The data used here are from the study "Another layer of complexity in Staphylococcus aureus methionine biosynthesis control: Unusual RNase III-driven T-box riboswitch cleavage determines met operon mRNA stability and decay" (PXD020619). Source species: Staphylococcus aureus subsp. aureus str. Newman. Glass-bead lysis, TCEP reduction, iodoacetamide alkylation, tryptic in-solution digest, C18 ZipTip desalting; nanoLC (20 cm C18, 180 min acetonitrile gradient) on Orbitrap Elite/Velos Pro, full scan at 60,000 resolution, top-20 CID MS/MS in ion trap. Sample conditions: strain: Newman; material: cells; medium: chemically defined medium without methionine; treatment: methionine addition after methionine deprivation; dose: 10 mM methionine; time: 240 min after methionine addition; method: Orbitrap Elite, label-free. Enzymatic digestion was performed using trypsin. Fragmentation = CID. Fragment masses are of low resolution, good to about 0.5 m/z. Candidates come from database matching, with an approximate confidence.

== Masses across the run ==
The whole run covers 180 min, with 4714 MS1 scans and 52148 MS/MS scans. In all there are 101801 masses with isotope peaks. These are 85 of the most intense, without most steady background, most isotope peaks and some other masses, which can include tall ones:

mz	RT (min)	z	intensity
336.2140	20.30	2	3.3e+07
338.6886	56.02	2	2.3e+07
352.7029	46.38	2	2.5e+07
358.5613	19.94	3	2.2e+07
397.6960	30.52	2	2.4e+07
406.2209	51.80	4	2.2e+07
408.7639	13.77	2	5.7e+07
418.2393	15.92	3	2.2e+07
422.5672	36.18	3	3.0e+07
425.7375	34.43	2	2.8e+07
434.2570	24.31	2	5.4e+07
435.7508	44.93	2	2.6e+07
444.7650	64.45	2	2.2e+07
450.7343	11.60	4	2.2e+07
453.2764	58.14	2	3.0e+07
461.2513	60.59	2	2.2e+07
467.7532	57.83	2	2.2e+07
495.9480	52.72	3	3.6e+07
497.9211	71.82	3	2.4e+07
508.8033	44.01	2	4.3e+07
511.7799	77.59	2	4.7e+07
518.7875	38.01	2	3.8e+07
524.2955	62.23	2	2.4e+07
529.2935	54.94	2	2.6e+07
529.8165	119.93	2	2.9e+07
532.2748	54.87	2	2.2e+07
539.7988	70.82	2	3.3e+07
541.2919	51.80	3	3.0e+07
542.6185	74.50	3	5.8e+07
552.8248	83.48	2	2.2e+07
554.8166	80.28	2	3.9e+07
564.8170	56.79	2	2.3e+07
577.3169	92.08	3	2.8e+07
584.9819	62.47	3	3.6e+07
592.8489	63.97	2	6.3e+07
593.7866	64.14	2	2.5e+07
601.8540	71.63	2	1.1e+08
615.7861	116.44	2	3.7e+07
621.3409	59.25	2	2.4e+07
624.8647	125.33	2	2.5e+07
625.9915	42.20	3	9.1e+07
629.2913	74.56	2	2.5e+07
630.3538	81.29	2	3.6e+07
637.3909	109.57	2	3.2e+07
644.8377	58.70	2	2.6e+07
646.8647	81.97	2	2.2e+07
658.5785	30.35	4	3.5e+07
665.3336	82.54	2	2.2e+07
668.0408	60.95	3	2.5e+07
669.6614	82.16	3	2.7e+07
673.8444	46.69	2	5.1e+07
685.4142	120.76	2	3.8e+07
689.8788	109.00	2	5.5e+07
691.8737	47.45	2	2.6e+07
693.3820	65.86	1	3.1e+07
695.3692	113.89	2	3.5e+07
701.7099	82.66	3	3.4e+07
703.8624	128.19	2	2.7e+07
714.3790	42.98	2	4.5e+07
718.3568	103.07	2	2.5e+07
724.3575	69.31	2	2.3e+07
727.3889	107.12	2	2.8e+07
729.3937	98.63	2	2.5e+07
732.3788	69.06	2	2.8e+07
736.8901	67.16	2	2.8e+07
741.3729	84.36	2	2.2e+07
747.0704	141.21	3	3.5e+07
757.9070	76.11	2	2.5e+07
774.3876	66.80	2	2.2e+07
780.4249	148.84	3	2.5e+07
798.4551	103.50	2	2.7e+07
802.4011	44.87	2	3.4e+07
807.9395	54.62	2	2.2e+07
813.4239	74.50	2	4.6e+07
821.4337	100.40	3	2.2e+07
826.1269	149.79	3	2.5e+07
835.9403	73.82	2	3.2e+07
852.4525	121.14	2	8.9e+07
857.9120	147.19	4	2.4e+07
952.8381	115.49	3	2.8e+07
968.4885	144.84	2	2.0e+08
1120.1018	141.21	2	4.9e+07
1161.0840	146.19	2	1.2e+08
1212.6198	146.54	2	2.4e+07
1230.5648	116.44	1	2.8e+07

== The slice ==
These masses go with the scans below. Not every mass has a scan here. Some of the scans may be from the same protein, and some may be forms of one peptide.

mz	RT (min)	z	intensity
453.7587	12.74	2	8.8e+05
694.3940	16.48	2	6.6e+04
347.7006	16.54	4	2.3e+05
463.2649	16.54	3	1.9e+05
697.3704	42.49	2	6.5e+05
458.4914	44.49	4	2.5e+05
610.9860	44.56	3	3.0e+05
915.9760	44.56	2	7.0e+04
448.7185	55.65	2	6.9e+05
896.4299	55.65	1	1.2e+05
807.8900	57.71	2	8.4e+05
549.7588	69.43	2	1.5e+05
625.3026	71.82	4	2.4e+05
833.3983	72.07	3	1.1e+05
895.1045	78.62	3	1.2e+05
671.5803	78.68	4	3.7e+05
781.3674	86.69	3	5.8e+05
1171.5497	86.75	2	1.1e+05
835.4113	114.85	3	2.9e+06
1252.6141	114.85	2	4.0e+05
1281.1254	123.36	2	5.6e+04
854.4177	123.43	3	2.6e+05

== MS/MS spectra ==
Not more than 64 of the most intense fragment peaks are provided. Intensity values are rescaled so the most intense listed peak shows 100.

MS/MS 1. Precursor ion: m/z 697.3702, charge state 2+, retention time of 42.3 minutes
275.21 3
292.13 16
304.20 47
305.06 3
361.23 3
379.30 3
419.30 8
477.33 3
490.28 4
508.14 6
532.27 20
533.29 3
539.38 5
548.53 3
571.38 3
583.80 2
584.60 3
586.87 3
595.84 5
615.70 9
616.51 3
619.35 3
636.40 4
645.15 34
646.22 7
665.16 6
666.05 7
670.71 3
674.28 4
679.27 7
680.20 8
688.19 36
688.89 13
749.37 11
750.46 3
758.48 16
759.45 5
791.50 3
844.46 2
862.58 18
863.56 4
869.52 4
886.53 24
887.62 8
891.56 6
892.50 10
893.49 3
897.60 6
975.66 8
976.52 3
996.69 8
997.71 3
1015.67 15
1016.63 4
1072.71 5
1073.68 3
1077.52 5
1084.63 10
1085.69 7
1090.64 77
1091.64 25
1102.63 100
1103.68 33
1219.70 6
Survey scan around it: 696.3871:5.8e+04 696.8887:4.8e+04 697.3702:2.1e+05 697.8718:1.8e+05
Peak assignments:
275.21: b2-NH3
292.13: b2
304.20: y2
361.23: b3-H2O
379.30: b3
419.30: y3
490.28: b4-H2O
532.27: y4
533.29: y4 isotope
615.70: y10++
619.35: b5-NH3
636.40: b5
688.19: p-H2O++
749.37: b6
750.46: b6 isotope
758.48: y6
759.45: y6 isotope
844.46: b7-H2O
862.58: b7
863.56: b7 isotope
869.52: y7-NH3
886.53: y7
887.62: y7 isotope
975.66: b8
976.52: b8 isotope
1015.67: y8
1016.63: y8 isotope
1084.63: y9-H2O
1085.69: y9-H2O isotope
1090.64: b9
1091.64: b9 isotope
1102.63: y9
1103.68: y9 isotope
1219.70: b10
Candidate sequences:
1. YKSEQLILDER (prob. 99%)

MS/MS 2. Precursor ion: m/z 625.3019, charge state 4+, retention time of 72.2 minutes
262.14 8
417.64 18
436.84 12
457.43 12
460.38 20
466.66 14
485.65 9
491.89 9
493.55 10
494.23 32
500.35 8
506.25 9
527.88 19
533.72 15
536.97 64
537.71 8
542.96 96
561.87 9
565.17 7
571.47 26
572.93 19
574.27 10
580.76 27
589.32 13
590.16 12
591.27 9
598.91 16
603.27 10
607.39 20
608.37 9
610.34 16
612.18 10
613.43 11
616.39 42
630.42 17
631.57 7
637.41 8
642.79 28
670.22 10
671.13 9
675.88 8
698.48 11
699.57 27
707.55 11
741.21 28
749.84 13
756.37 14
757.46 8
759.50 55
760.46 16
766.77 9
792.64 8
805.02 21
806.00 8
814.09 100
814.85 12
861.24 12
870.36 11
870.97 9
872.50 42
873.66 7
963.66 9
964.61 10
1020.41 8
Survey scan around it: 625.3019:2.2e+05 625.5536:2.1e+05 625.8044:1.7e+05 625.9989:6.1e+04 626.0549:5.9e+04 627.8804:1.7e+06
Peak assignments:
262.14: y2
436.84: y8++
460.38: y4
542.96: b14+++
561.87: b10++
589.32: b5
613.43: y6-NH3
630.42: y6
631.57: y6 isotope
675.88: y18+++
699.57: b12++
749.84: b13++
759.50: y7
760.46: y7 isotope
805.02: b14-H2O++
814.09: b14++
870.36: b15++ or a8
872.50: y8
873.66: y8 isotope
963.66: b17++
1020.41: b18++
Candidate sequences:
1. RDSDDATHSHQFTQIEGLVVDK (prob. 99%)

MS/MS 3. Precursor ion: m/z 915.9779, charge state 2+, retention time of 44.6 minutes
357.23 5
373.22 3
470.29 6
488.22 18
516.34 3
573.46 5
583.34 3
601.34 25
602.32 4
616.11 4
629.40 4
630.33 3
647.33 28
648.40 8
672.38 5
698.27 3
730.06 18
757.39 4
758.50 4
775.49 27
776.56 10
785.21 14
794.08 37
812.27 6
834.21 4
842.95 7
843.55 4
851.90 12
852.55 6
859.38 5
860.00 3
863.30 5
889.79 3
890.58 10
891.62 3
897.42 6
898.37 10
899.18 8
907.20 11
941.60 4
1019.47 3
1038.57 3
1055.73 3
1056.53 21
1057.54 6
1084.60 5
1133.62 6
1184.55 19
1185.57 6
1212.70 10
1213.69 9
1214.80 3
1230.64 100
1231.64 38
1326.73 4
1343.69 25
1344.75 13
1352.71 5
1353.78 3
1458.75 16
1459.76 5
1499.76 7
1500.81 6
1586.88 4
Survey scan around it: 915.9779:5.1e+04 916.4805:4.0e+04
Peak assignments:
373.22: b3
470.29: b4-H2O
488.22: b4
573.46: a5
583.34: b5-H2O
601.34: b5
602.32: b5 isotope
629.40: y6-H2O
647.33: y6
648.40: y6 isotope
672.38: y12++
698.27: b6
730.06: y13++
757.39: y7-H2O
758.50: y7-NH3
775.49: y7
776.56: y7 isotope
794.08: y14++
859.38: y15++
890.58: y8
891.62: y8 isotope
907.20: p-H2O++
941.60: b8
1019.47: y9
1038.57: b9-H2O
1056.53: b9
1057.54: b9 isotope
1133.62: y10
1184.55: b10
1185.57: b10 isotope
1230.64: y11
1231.64: y11 isotope
1326.73: y12-NH3
1343.69: y12
1344.75: y12 isotope
1352.71: b12
1353.78: b12 isotope
1458.75: y13
1459.76: y13 isotope
1499.76: b13
1500.81: b13 isotope
1586.88: y14
Candidate sequences:
1. LMKDLPNEDKPAFGQK (prob. 99%)

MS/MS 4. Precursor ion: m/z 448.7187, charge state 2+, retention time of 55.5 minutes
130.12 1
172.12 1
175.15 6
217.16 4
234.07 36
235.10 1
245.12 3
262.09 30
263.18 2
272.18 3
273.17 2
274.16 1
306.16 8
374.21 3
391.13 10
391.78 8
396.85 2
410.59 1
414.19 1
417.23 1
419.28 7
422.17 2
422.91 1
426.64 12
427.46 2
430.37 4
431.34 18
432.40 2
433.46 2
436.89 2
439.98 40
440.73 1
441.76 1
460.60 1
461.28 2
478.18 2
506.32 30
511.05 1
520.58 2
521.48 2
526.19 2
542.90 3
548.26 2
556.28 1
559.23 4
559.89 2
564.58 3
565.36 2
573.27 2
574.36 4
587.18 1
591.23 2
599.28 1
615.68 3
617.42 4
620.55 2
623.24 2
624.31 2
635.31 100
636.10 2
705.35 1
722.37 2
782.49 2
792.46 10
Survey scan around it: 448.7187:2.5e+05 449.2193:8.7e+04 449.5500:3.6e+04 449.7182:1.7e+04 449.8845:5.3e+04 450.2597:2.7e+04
Peak assignments:
175.15: y1
234.07: a2
245.12: b2-NH3
262.09: b2
306.16: y2
374.21: b3-NH3
391.13: b3
391.78: y6++
419.28: y3
439.98: p-H2O++
461.28: b4-NH3
478.18: b4
506.32: y4
573.27: b5-H2O
574.36: b5-NH3
591.23: b5
635.31: y5
Candidate sequences:
1. NFESLMR (prob. 99%)

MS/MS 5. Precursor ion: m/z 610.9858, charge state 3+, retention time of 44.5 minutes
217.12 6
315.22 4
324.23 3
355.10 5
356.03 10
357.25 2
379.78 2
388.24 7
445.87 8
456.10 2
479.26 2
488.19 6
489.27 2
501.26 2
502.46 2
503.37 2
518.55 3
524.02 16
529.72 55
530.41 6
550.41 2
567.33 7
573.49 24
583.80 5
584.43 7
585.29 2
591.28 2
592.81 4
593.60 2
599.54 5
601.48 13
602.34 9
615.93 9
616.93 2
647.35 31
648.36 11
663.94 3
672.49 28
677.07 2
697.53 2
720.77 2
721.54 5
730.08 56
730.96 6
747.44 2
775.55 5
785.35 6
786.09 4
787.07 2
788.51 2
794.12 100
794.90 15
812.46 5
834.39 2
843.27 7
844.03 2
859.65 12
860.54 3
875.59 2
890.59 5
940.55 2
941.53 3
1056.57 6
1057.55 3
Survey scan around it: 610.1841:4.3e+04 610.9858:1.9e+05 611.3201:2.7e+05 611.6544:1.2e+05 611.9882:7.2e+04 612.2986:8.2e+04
The same neutral mass as scan 3, at another charge and at about the same time. Recurring here: scan 3's b9, y6, y7, y8, y12++, y13++, y14++ and y15++.
Peak assignments:
217.12: a2
479.26: y4
488.19: b4
489.27: b4 isotope
524.02: y14-H2O+++ or y14-NH3+++
529.72: y14+++
550.41: y5
573.49: y15+++ or a5
592.81: b10++
601.48: b5
615.93: y11++
647.35: y6
648.36: y6 isotope
672.49: y12++
730.08: y13++
775.55: y7
794.12: y14++
812.46: b7
859.65: y15++
890.59: y8
941.53: b8
1056.57: b9
1057.55: b9 isotope
Candidate sequences:
1. LMKDLPNEDKPAFGQK (prob. 99%)

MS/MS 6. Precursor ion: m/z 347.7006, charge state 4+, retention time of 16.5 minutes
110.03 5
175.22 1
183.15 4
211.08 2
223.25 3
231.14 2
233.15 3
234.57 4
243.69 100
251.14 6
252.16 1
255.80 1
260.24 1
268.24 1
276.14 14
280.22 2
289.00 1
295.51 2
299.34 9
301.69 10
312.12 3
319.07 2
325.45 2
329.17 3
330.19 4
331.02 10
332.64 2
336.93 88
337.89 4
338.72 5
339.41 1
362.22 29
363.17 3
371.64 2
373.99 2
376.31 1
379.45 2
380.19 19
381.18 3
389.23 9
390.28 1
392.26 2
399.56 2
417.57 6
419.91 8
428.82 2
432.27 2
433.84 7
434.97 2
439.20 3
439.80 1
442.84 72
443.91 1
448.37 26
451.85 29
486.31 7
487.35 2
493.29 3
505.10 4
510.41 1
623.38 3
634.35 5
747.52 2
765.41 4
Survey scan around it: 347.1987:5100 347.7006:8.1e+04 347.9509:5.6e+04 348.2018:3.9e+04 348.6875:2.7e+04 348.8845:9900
Peak assignments:
233.15: b2-H2O
243.69: y4++
251.14: b2
276.14: y2
299.34: y8+++
301.69: b8+++
331.02: y9-H2O+++
336.93: y9+++
362.22: b3-H2O
363.17: b3-H2O isotope
380.19: b3
381.18: b3 isotope
389.23: y3
390.28: y3 isotope
419.91: y7++
442.84: b8-H2O++
448.37: y8++
451.85: b8++
486.31: y4
487.35: y4 isotope
493.29: b4
623.38: y5
765.41: b7
Candidate sequences:
1. HIEIGSKHPLTR (prob. 99%)

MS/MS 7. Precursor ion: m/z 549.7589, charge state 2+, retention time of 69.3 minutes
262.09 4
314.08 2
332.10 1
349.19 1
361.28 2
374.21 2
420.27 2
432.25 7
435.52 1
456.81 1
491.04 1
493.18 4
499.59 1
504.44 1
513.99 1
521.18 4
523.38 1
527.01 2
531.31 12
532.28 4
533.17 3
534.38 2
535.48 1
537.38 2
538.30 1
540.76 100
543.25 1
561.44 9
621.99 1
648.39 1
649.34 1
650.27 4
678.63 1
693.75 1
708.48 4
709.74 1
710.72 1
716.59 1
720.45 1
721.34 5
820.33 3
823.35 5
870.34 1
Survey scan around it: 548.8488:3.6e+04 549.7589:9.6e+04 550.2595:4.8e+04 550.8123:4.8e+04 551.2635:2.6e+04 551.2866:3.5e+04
Peak assignments:
262.09: y2
361.28: y3
432.25: y4
521.18: b4-NH3
540.76: p-H2O++
561.44: y5
650.27: b5-NH3
708.48: y6
721.34: b6-NH3
820.33: b7-NH3
823.35: y7
Candidate sequences:
1. QFDFEAVDK (prob. 99%)

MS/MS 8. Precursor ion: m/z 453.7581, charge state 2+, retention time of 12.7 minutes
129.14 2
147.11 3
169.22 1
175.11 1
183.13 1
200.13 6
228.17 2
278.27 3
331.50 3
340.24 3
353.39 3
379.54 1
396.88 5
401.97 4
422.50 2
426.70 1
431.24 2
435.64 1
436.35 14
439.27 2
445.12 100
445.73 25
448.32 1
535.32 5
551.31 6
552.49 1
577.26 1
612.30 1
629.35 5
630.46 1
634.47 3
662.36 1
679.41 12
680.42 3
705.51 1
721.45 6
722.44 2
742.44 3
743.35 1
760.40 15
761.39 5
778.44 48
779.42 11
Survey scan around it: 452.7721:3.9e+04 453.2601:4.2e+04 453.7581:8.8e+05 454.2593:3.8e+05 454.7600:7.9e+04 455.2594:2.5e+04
Peak assignments:
129.14: y1-H2O
147.11: y1
278.27: y2
445.12: p-H2O++
445.73: p-NH3++
535.32: y5
629.35: b7
630.46: b7 isotope
634.47: y6
721.45: y7
722.44: y7 isotope
742.44: b8-H2O
760.40: b8
778.44: y8
779.42: y8 isotope
Candidate sequences:
1. KGSVSGLMK (prob. 99%)

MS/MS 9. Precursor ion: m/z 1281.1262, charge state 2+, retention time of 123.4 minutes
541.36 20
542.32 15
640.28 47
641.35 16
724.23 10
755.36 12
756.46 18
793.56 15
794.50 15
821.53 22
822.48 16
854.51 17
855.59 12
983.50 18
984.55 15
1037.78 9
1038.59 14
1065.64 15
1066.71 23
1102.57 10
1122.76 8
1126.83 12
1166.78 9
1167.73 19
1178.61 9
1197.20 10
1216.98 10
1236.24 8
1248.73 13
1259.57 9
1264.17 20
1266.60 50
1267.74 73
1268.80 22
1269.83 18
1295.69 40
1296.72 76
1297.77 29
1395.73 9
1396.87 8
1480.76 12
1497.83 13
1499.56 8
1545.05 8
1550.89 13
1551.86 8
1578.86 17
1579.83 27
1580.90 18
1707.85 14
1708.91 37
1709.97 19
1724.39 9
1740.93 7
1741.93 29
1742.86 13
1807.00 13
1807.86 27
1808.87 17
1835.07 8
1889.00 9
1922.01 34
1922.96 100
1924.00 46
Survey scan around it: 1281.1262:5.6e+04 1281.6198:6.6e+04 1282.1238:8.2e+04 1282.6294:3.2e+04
Peak assignments:
541.36: y4
640.28: y5
641.35: y5 isotope
755.36: y6
793.56: a6
821.53: b6
854.51: y7
983.50: y8
1065.64: b8
1166.78: b9
1266.60: y11
1267.74: a10
1295.69: b10
1395.73: y12
1396.87: y12 isotope
1550.89: a13
1578.86: b13
1707.85: b14
1740.93: y15
1807.00: b15
1922.01: b16
Candidate sequences:
1. [+57.0215]-LRPSYFPFTEPSVEVDVSC[+57.0215]FK (prob. 35%)

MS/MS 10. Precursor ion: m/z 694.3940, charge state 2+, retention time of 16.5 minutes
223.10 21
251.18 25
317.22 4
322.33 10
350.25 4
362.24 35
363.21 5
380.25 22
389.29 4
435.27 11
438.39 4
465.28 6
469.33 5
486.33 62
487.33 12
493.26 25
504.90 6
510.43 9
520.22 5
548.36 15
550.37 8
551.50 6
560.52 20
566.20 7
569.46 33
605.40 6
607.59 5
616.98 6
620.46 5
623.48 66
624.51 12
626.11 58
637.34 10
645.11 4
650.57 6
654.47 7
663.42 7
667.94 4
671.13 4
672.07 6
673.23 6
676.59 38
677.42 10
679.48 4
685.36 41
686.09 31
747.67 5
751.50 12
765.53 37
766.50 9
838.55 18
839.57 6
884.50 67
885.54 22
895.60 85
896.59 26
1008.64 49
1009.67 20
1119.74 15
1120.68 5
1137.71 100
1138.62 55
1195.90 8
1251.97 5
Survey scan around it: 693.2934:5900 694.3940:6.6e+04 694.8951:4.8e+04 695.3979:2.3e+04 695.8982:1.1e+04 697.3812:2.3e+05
Same neutral mass as scan 6, at another charge and at about the same time. Recurring here: scan 6's b2, b3, b4, b7, y3, y4 and y5.
Peak assignments:
223.10: a2
251.18: b2
362.24: b3-H2O
380.25: b3
389.29: y3
465.28: a4
469.33: y4-NH3
486.33: y4
487.33: y4 isotope
493.26: b4
504.90: y9++
550.37: b5
560.52: y10-H2O++
569.46: y10++
605.40: y5-H2O
623.48: y5
624.51: y5 isotope
626.11: y11++
637.34: b6
685.36: p-H2O++
751.50: y6
765.53: b7
766.50: b7 isotope
838.55: y7
839.57: y7 isotope
884.50: b8-H2O
895.60: y8
896.59: y8 isotope
1008.64: y9
1009.67: y9 isotope
1119.74: y10-H2O
1137.71: y10
1138.62: y10 isotope
Candidate sequences:
1. HIEIGSKHPLTR (prob. 99%)

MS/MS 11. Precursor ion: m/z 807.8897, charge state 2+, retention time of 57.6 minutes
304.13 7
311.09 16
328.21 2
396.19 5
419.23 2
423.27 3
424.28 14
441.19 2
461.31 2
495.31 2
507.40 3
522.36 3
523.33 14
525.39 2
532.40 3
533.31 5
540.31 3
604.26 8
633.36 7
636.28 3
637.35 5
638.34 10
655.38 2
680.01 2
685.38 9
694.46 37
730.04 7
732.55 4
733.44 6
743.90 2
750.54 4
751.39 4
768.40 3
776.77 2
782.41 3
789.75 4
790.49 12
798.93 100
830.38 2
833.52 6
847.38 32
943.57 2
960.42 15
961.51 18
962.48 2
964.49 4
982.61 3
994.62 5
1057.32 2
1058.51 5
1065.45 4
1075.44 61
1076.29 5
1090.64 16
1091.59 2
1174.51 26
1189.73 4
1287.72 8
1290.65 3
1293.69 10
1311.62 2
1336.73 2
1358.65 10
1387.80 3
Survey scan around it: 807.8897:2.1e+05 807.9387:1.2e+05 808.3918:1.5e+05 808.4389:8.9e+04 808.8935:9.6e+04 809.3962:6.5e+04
Peak assignments:
304.13: y2
311.09: b3-NH3
328.21: b3
419.23: y3
423.27: b4-H2O
424.28: b4-NH3 or y7++
441.19: b4
522.36: b5-H2O
523.33: b5-NH3
533.31: y4
540.31: b5
604.26: y5
637.35: b6-H2O
638.34: b6-NH3
655.38: b6
680.01: y12++
733.44: y6
743.90: y13++
750.54: b7-H2O
751.39: b7-NH3
768.40: b7
798.93: p-H2O++
830.38: y7-NH3
847.38: y7
960.42: y8
994.62: b9-NH3
1058.51: y9-NH3
1065.45: b10-NH3
1075.44: y9
1076.29: y9 isotope
1174.51: y10
1287.72: y11
1293.69: b12-H2O
1311.62: b12
1358.65: y12
Candidate sequences:
1. QQALVDINEANDER (prob. 99%)

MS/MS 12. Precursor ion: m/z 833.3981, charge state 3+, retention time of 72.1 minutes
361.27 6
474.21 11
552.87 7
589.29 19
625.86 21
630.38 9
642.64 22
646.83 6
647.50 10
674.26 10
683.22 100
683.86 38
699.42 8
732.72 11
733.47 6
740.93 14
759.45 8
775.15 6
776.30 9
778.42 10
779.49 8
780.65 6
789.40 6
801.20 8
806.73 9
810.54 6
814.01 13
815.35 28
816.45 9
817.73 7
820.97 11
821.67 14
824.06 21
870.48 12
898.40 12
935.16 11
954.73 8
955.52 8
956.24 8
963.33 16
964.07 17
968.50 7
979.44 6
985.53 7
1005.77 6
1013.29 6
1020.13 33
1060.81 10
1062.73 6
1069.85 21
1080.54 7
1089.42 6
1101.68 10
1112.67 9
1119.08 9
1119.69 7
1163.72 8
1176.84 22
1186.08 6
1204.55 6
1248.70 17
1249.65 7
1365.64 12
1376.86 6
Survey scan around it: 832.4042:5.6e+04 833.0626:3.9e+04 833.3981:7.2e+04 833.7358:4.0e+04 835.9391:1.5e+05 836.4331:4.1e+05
The same neutral mass as scan 2, at another charge and at about the same time. Recurring here: scan 2's b5, b12++, b14++, b17++, b18++, y6 and y7.
Peak assignments:
361.27: y3
474.21: b4
589.29: b5
625.86: b11++
630.38: y6
699.42: b12++
759.45: y7
801.20: y14++
814.01: b14++
870.48: b15++ or a8
898.40: b8
935.16: b16++
955.52: y17++
963.33: b17++
968.50: b9-NH3
985.53: b9
1013.29: y18++
1020.13: b18++
1069.85: b19++
1101.68: y10
1119.08: b20++
1176.84: b21++
1248.70: y11
1249.65: y11 isotope
1376.86: y12
Candidate sequences:
1. RDSDDATHSHQFTQIEGLVVDK (prob. 99%)

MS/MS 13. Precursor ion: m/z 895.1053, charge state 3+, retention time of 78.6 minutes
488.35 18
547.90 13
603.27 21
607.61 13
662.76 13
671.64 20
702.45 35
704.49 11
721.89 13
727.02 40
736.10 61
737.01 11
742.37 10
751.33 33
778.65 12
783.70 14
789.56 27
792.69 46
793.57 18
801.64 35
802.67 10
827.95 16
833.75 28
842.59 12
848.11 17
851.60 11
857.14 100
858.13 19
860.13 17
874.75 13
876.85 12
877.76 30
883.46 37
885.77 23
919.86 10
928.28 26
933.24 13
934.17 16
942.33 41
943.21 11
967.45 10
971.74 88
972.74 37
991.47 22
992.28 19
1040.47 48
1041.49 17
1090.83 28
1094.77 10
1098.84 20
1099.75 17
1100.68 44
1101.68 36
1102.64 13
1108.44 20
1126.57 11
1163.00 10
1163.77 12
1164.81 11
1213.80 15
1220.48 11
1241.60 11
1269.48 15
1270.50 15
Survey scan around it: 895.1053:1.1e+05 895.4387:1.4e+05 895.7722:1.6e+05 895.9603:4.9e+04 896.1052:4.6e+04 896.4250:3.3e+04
Peak assignments:
488.35: y4
547.90: b10++
603.27: y5
607.61: y11++
671.64: y12++ or b12++
702.45: y6
736.10: b13++
742.37: b7
751.33: y20+++
792.69: b14++
801.64: y7
802.67: y7 isotope
857.14: b15++ or y23+++
885.77: b16++
928.28: y16++
942.33: b17++
971.74: y9 or y17++
991.47: b18++
1040.47: y18++
1090.83: y19++
1098.84: b20++
1100.68: y10
1101.68: y10 isotope
1213.80: y11
1241.60: b11
1269.48: b23++
Candidate sequences:
1. DSDDATHSHQFTQIEGLVVDKNVK (prob. 99%)

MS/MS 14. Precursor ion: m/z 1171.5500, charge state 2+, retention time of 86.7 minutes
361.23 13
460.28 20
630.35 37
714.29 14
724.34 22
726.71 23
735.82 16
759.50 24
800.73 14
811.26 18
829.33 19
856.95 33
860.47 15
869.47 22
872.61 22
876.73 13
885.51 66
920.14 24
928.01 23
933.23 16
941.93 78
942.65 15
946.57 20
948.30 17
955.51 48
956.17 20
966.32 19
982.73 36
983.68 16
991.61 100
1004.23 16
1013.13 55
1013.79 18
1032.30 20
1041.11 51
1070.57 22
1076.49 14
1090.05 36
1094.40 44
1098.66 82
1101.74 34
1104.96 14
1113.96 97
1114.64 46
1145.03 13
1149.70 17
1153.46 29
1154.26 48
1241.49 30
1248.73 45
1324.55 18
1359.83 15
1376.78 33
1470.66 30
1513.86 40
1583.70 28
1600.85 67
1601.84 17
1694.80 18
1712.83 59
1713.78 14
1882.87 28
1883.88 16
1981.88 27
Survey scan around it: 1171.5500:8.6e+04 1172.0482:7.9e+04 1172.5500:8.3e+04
Compared with scan 12, this peptide measures about 156.09 Da lighter. Recurring here: scan 12's y3, y6, y7, y10, y11, y12, y17++ and y18++. Shifted by that mass, divided by the ion's charge: that scan's b9 to 829.33 (b8 here), b14++ to 735.82 (b13++ here), b16++ to 856.95 (b15++ here), b17++ to 885.51 (b16++ here), b18++ to 941.93 (b17++ here).
Peak assignments:
361.23: y3
460.28: y4
630.35: y6
714.29: a7
724.34: b7-H2O
735.82: b13++
759.50: y7
811.26: b8-H2O
829.33: b8
856.95: b15++
860.47: y15-H2O++
869.47: y15++
872.61: y8
885.51: b16++
920.14: y16++
941.93: b17++
946.57: y17-H2O++
948.30: b9-H2O
955.51: y17++
966.32: b9
991.61: b18++
1004.23: y18-H2O++
1013.13: y18++
1041.11: b19++
1070.57: y19++
1076.49: b10-H2O
1094.40: b10
1098.66: b20++
1101.74: y10
1113.96: y20++
1241.49: b11
1248.73: y11
1324.55: b12-H2O
1359.83: y12-NH3
1376.78: y12
1470.66: b13
1513.86: y13
1583.70: b14
1600.85: y14
1601.84: y14 isotope
1694.80: b15-H2O
1712.83: b15
1713.78: b15 isotope
1882.87: b17
1883.88: b17 isotope
1981.88: b18
Candidate sequences:
1. DSDDATHSHQFTQIEGLVVDK (prob. 99%)

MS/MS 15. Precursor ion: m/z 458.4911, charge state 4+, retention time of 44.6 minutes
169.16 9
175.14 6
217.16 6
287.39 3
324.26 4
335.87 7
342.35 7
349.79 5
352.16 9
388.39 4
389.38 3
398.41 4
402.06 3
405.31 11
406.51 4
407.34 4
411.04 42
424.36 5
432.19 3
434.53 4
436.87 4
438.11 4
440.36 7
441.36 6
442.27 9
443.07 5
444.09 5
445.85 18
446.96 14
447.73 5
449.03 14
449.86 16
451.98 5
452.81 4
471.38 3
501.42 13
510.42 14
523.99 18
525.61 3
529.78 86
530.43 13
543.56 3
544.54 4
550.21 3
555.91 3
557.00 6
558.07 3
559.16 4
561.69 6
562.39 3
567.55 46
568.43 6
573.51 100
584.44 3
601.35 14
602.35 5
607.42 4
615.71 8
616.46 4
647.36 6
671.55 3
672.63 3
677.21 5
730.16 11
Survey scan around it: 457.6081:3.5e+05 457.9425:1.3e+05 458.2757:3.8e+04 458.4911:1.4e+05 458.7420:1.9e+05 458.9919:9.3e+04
The same neutral mass as scan 5, in a different charge state and at about the same time. The peaks in common include scan 5's b5, y5, y6, y13++ and y14+++.
Peak assignments:
217.16: a2
411.04: y11+++
445.85: y8++
501.42: y9-H2O++
510.42: y9++
529.78: y14+++
550.21: y5
567.55: y10++
573.51: y15+++
601.35: b5
602.35: b5 isotope
647.36: y6
730.16: y13++
Candidate sequences:
1. LMKDLPNEDKPAFGQK (prob. 99%)

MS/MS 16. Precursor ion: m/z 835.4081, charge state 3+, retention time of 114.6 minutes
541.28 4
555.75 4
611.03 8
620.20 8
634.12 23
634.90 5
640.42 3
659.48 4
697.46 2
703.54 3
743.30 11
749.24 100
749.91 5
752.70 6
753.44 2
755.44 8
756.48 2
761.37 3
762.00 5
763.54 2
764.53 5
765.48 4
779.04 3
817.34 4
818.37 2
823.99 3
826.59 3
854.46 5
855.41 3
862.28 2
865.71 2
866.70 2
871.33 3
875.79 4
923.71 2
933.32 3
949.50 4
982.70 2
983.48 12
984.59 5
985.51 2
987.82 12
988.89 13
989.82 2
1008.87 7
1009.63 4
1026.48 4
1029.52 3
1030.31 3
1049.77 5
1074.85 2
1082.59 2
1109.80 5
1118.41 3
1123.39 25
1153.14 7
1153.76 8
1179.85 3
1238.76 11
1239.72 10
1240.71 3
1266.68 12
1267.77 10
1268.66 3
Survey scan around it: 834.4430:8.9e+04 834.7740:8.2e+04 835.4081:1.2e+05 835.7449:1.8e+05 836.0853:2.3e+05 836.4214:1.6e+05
Peak assignments:
541.28: y4
611.03: b10-H2O++
634.12: y11++
640.42: y5
749.24: y13++
755.44: y6
756.48: y6 isotope
764.53: b6
854.46: y7
855.41: y7 isotope
982.70: b17++
983.48: y8
984.59: y8 isotope
1082.59: y9
1238.76: b10
1239.72: b10 isotope
1266.68: y11
1267.77: y11 isotope
Candidate sequences:
1. LRPSYFPFTEPSVEVDVSC[+57.0215]FK (prob. 99%)

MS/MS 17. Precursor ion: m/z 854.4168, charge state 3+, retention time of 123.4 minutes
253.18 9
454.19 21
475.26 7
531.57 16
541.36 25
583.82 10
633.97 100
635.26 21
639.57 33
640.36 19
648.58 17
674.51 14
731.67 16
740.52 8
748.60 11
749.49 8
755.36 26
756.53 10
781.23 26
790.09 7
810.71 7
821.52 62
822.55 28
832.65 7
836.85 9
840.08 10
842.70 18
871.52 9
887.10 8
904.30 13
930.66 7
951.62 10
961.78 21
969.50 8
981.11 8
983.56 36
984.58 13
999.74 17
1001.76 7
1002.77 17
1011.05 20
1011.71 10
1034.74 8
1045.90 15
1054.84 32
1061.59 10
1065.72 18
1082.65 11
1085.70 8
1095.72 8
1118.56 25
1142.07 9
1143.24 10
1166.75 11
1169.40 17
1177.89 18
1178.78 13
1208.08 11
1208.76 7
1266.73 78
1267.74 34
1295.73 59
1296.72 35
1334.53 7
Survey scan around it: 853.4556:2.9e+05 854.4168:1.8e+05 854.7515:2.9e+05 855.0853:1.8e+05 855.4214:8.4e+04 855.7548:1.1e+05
Relative to scan 16, the neutral mass is about 57.03 Da heavier. Recurring here: that scan's y4, y5, y6, y8, y9, y11 and y11++. Shifted by that mass, divided by the ion's charge: that scan's b6 to 821.52, b10 to 1295.73, b17++ to 1011.05.
Peak assignments:
454.19: y3
541.36: y4
583.82: b9++
633.97: y11++
639.57: b10-H2O++
640.36: y5
648.58: b10++
674.51: b5
731.67: b12-H2O++
755.36: y6
756.53: y6 isotope
781.23: b13-H2O++
790.09: b13++
821.52: b6
904.30: b15++
961.78: b16++
983.56: y8
984.58: y8 isotope
1011.05: b17++
1054.84: b18++
1065.72: b8
1082.65: y9
1166.75: b9
1208.08: b20++
1266.73: y11
1267.74: y11 isotope
1295.73: b10
1296.72: b10 isotope
Candidate sequences:
1. [+57.0215]-LRPSYFPFTEPSVEVDVSC[+57.0215]FK (prob. 55%)

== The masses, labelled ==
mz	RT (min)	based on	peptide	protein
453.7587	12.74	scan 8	KGSVSGLMK	pheS
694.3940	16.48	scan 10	HIEIGSKHPLTR	pheS
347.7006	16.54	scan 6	HIEIGSKHPLTR	pheS
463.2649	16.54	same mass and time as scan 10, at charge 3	HIEIGSKHPLTR	pheS
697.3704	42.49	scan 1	YKSEQLILDER	Small heat shock protein Hsp20 (A0A0H3KET3)
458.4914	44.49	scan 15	LMKDLPNEDKPAFGQK	pheS
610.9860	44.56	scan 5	LMKDLPNEDKPAFGQK	pheS
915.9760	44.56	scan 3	LMKDLPNEDKPAFGQK	pheS
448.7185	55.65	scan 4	NFESLMR	Small heat shock protein Hsp20 (A0A0H3KET3)
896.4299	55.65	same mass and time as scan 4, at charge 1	NFESLMR	Small heat shock protein Hsp20 (A0A0H3KET3)
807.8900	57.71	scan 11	QQALVDINEANDER	pheS
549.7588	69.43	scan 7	QFDFEAVDK	Small heat shock protein Hsp20 (A0A0H3KET3)
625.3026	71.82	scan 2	RDSDDATHSHQFTQIEGLVVDK	pheS
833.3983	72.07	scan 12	RDSDDATHSHQFTQIEGLVVDK	pheS
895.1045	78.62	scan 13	DSDDATHSHQFTQIEGLVVDKNVK	pheS
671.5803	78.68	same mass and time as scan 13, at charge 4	DSDDATHSHQFTQIEGLVVDKNVK	pheS
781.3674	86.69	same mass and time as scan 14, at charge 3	DSDDATHSHQFTQIEGLVVDK	pheS
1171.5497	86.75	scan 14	DSDDATHSHQFTQIEGLVVDK	pheS
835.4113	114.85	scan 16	LRPSYFPFTEPSVEVDVSC[+57.0215]FK	pheS
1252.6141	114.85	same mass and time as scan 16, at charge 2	LRPSYFPFTEPSVEVDVSC[+57.0215]FK	pheS
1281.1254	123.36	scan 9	[+57.0215]-LRPSYFPFTEPSVEVDVSC[+57.0215]FK (only a guess)	pheS, if the peptide is right
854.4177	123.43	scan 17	[+57.0215]-LRPSYFPFTEPSVEVDVSC[+57.0215]FK (uncertain)	pheS, if the peptide is right

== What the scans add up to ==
- Scans 1, 4 and 7: 3 peptides of Small heat shock protein Hsp20 (NWMN_2287, A0A0H3KET3). These scans cover residues 82-108 of its 142 residues.
- Scans 2, 3, 5, 6, 8, 10, 11, 12, 13, 14, 15 and 16: 8 peptides of Phenylalanine--tRNA ligase alpha subunit (pheS, A6QG39). These scans cover residues 12-25, 38-62, 103-114, 201-225 and 249-269 of its 352 residues. Scans 9 and 17 may belong here too.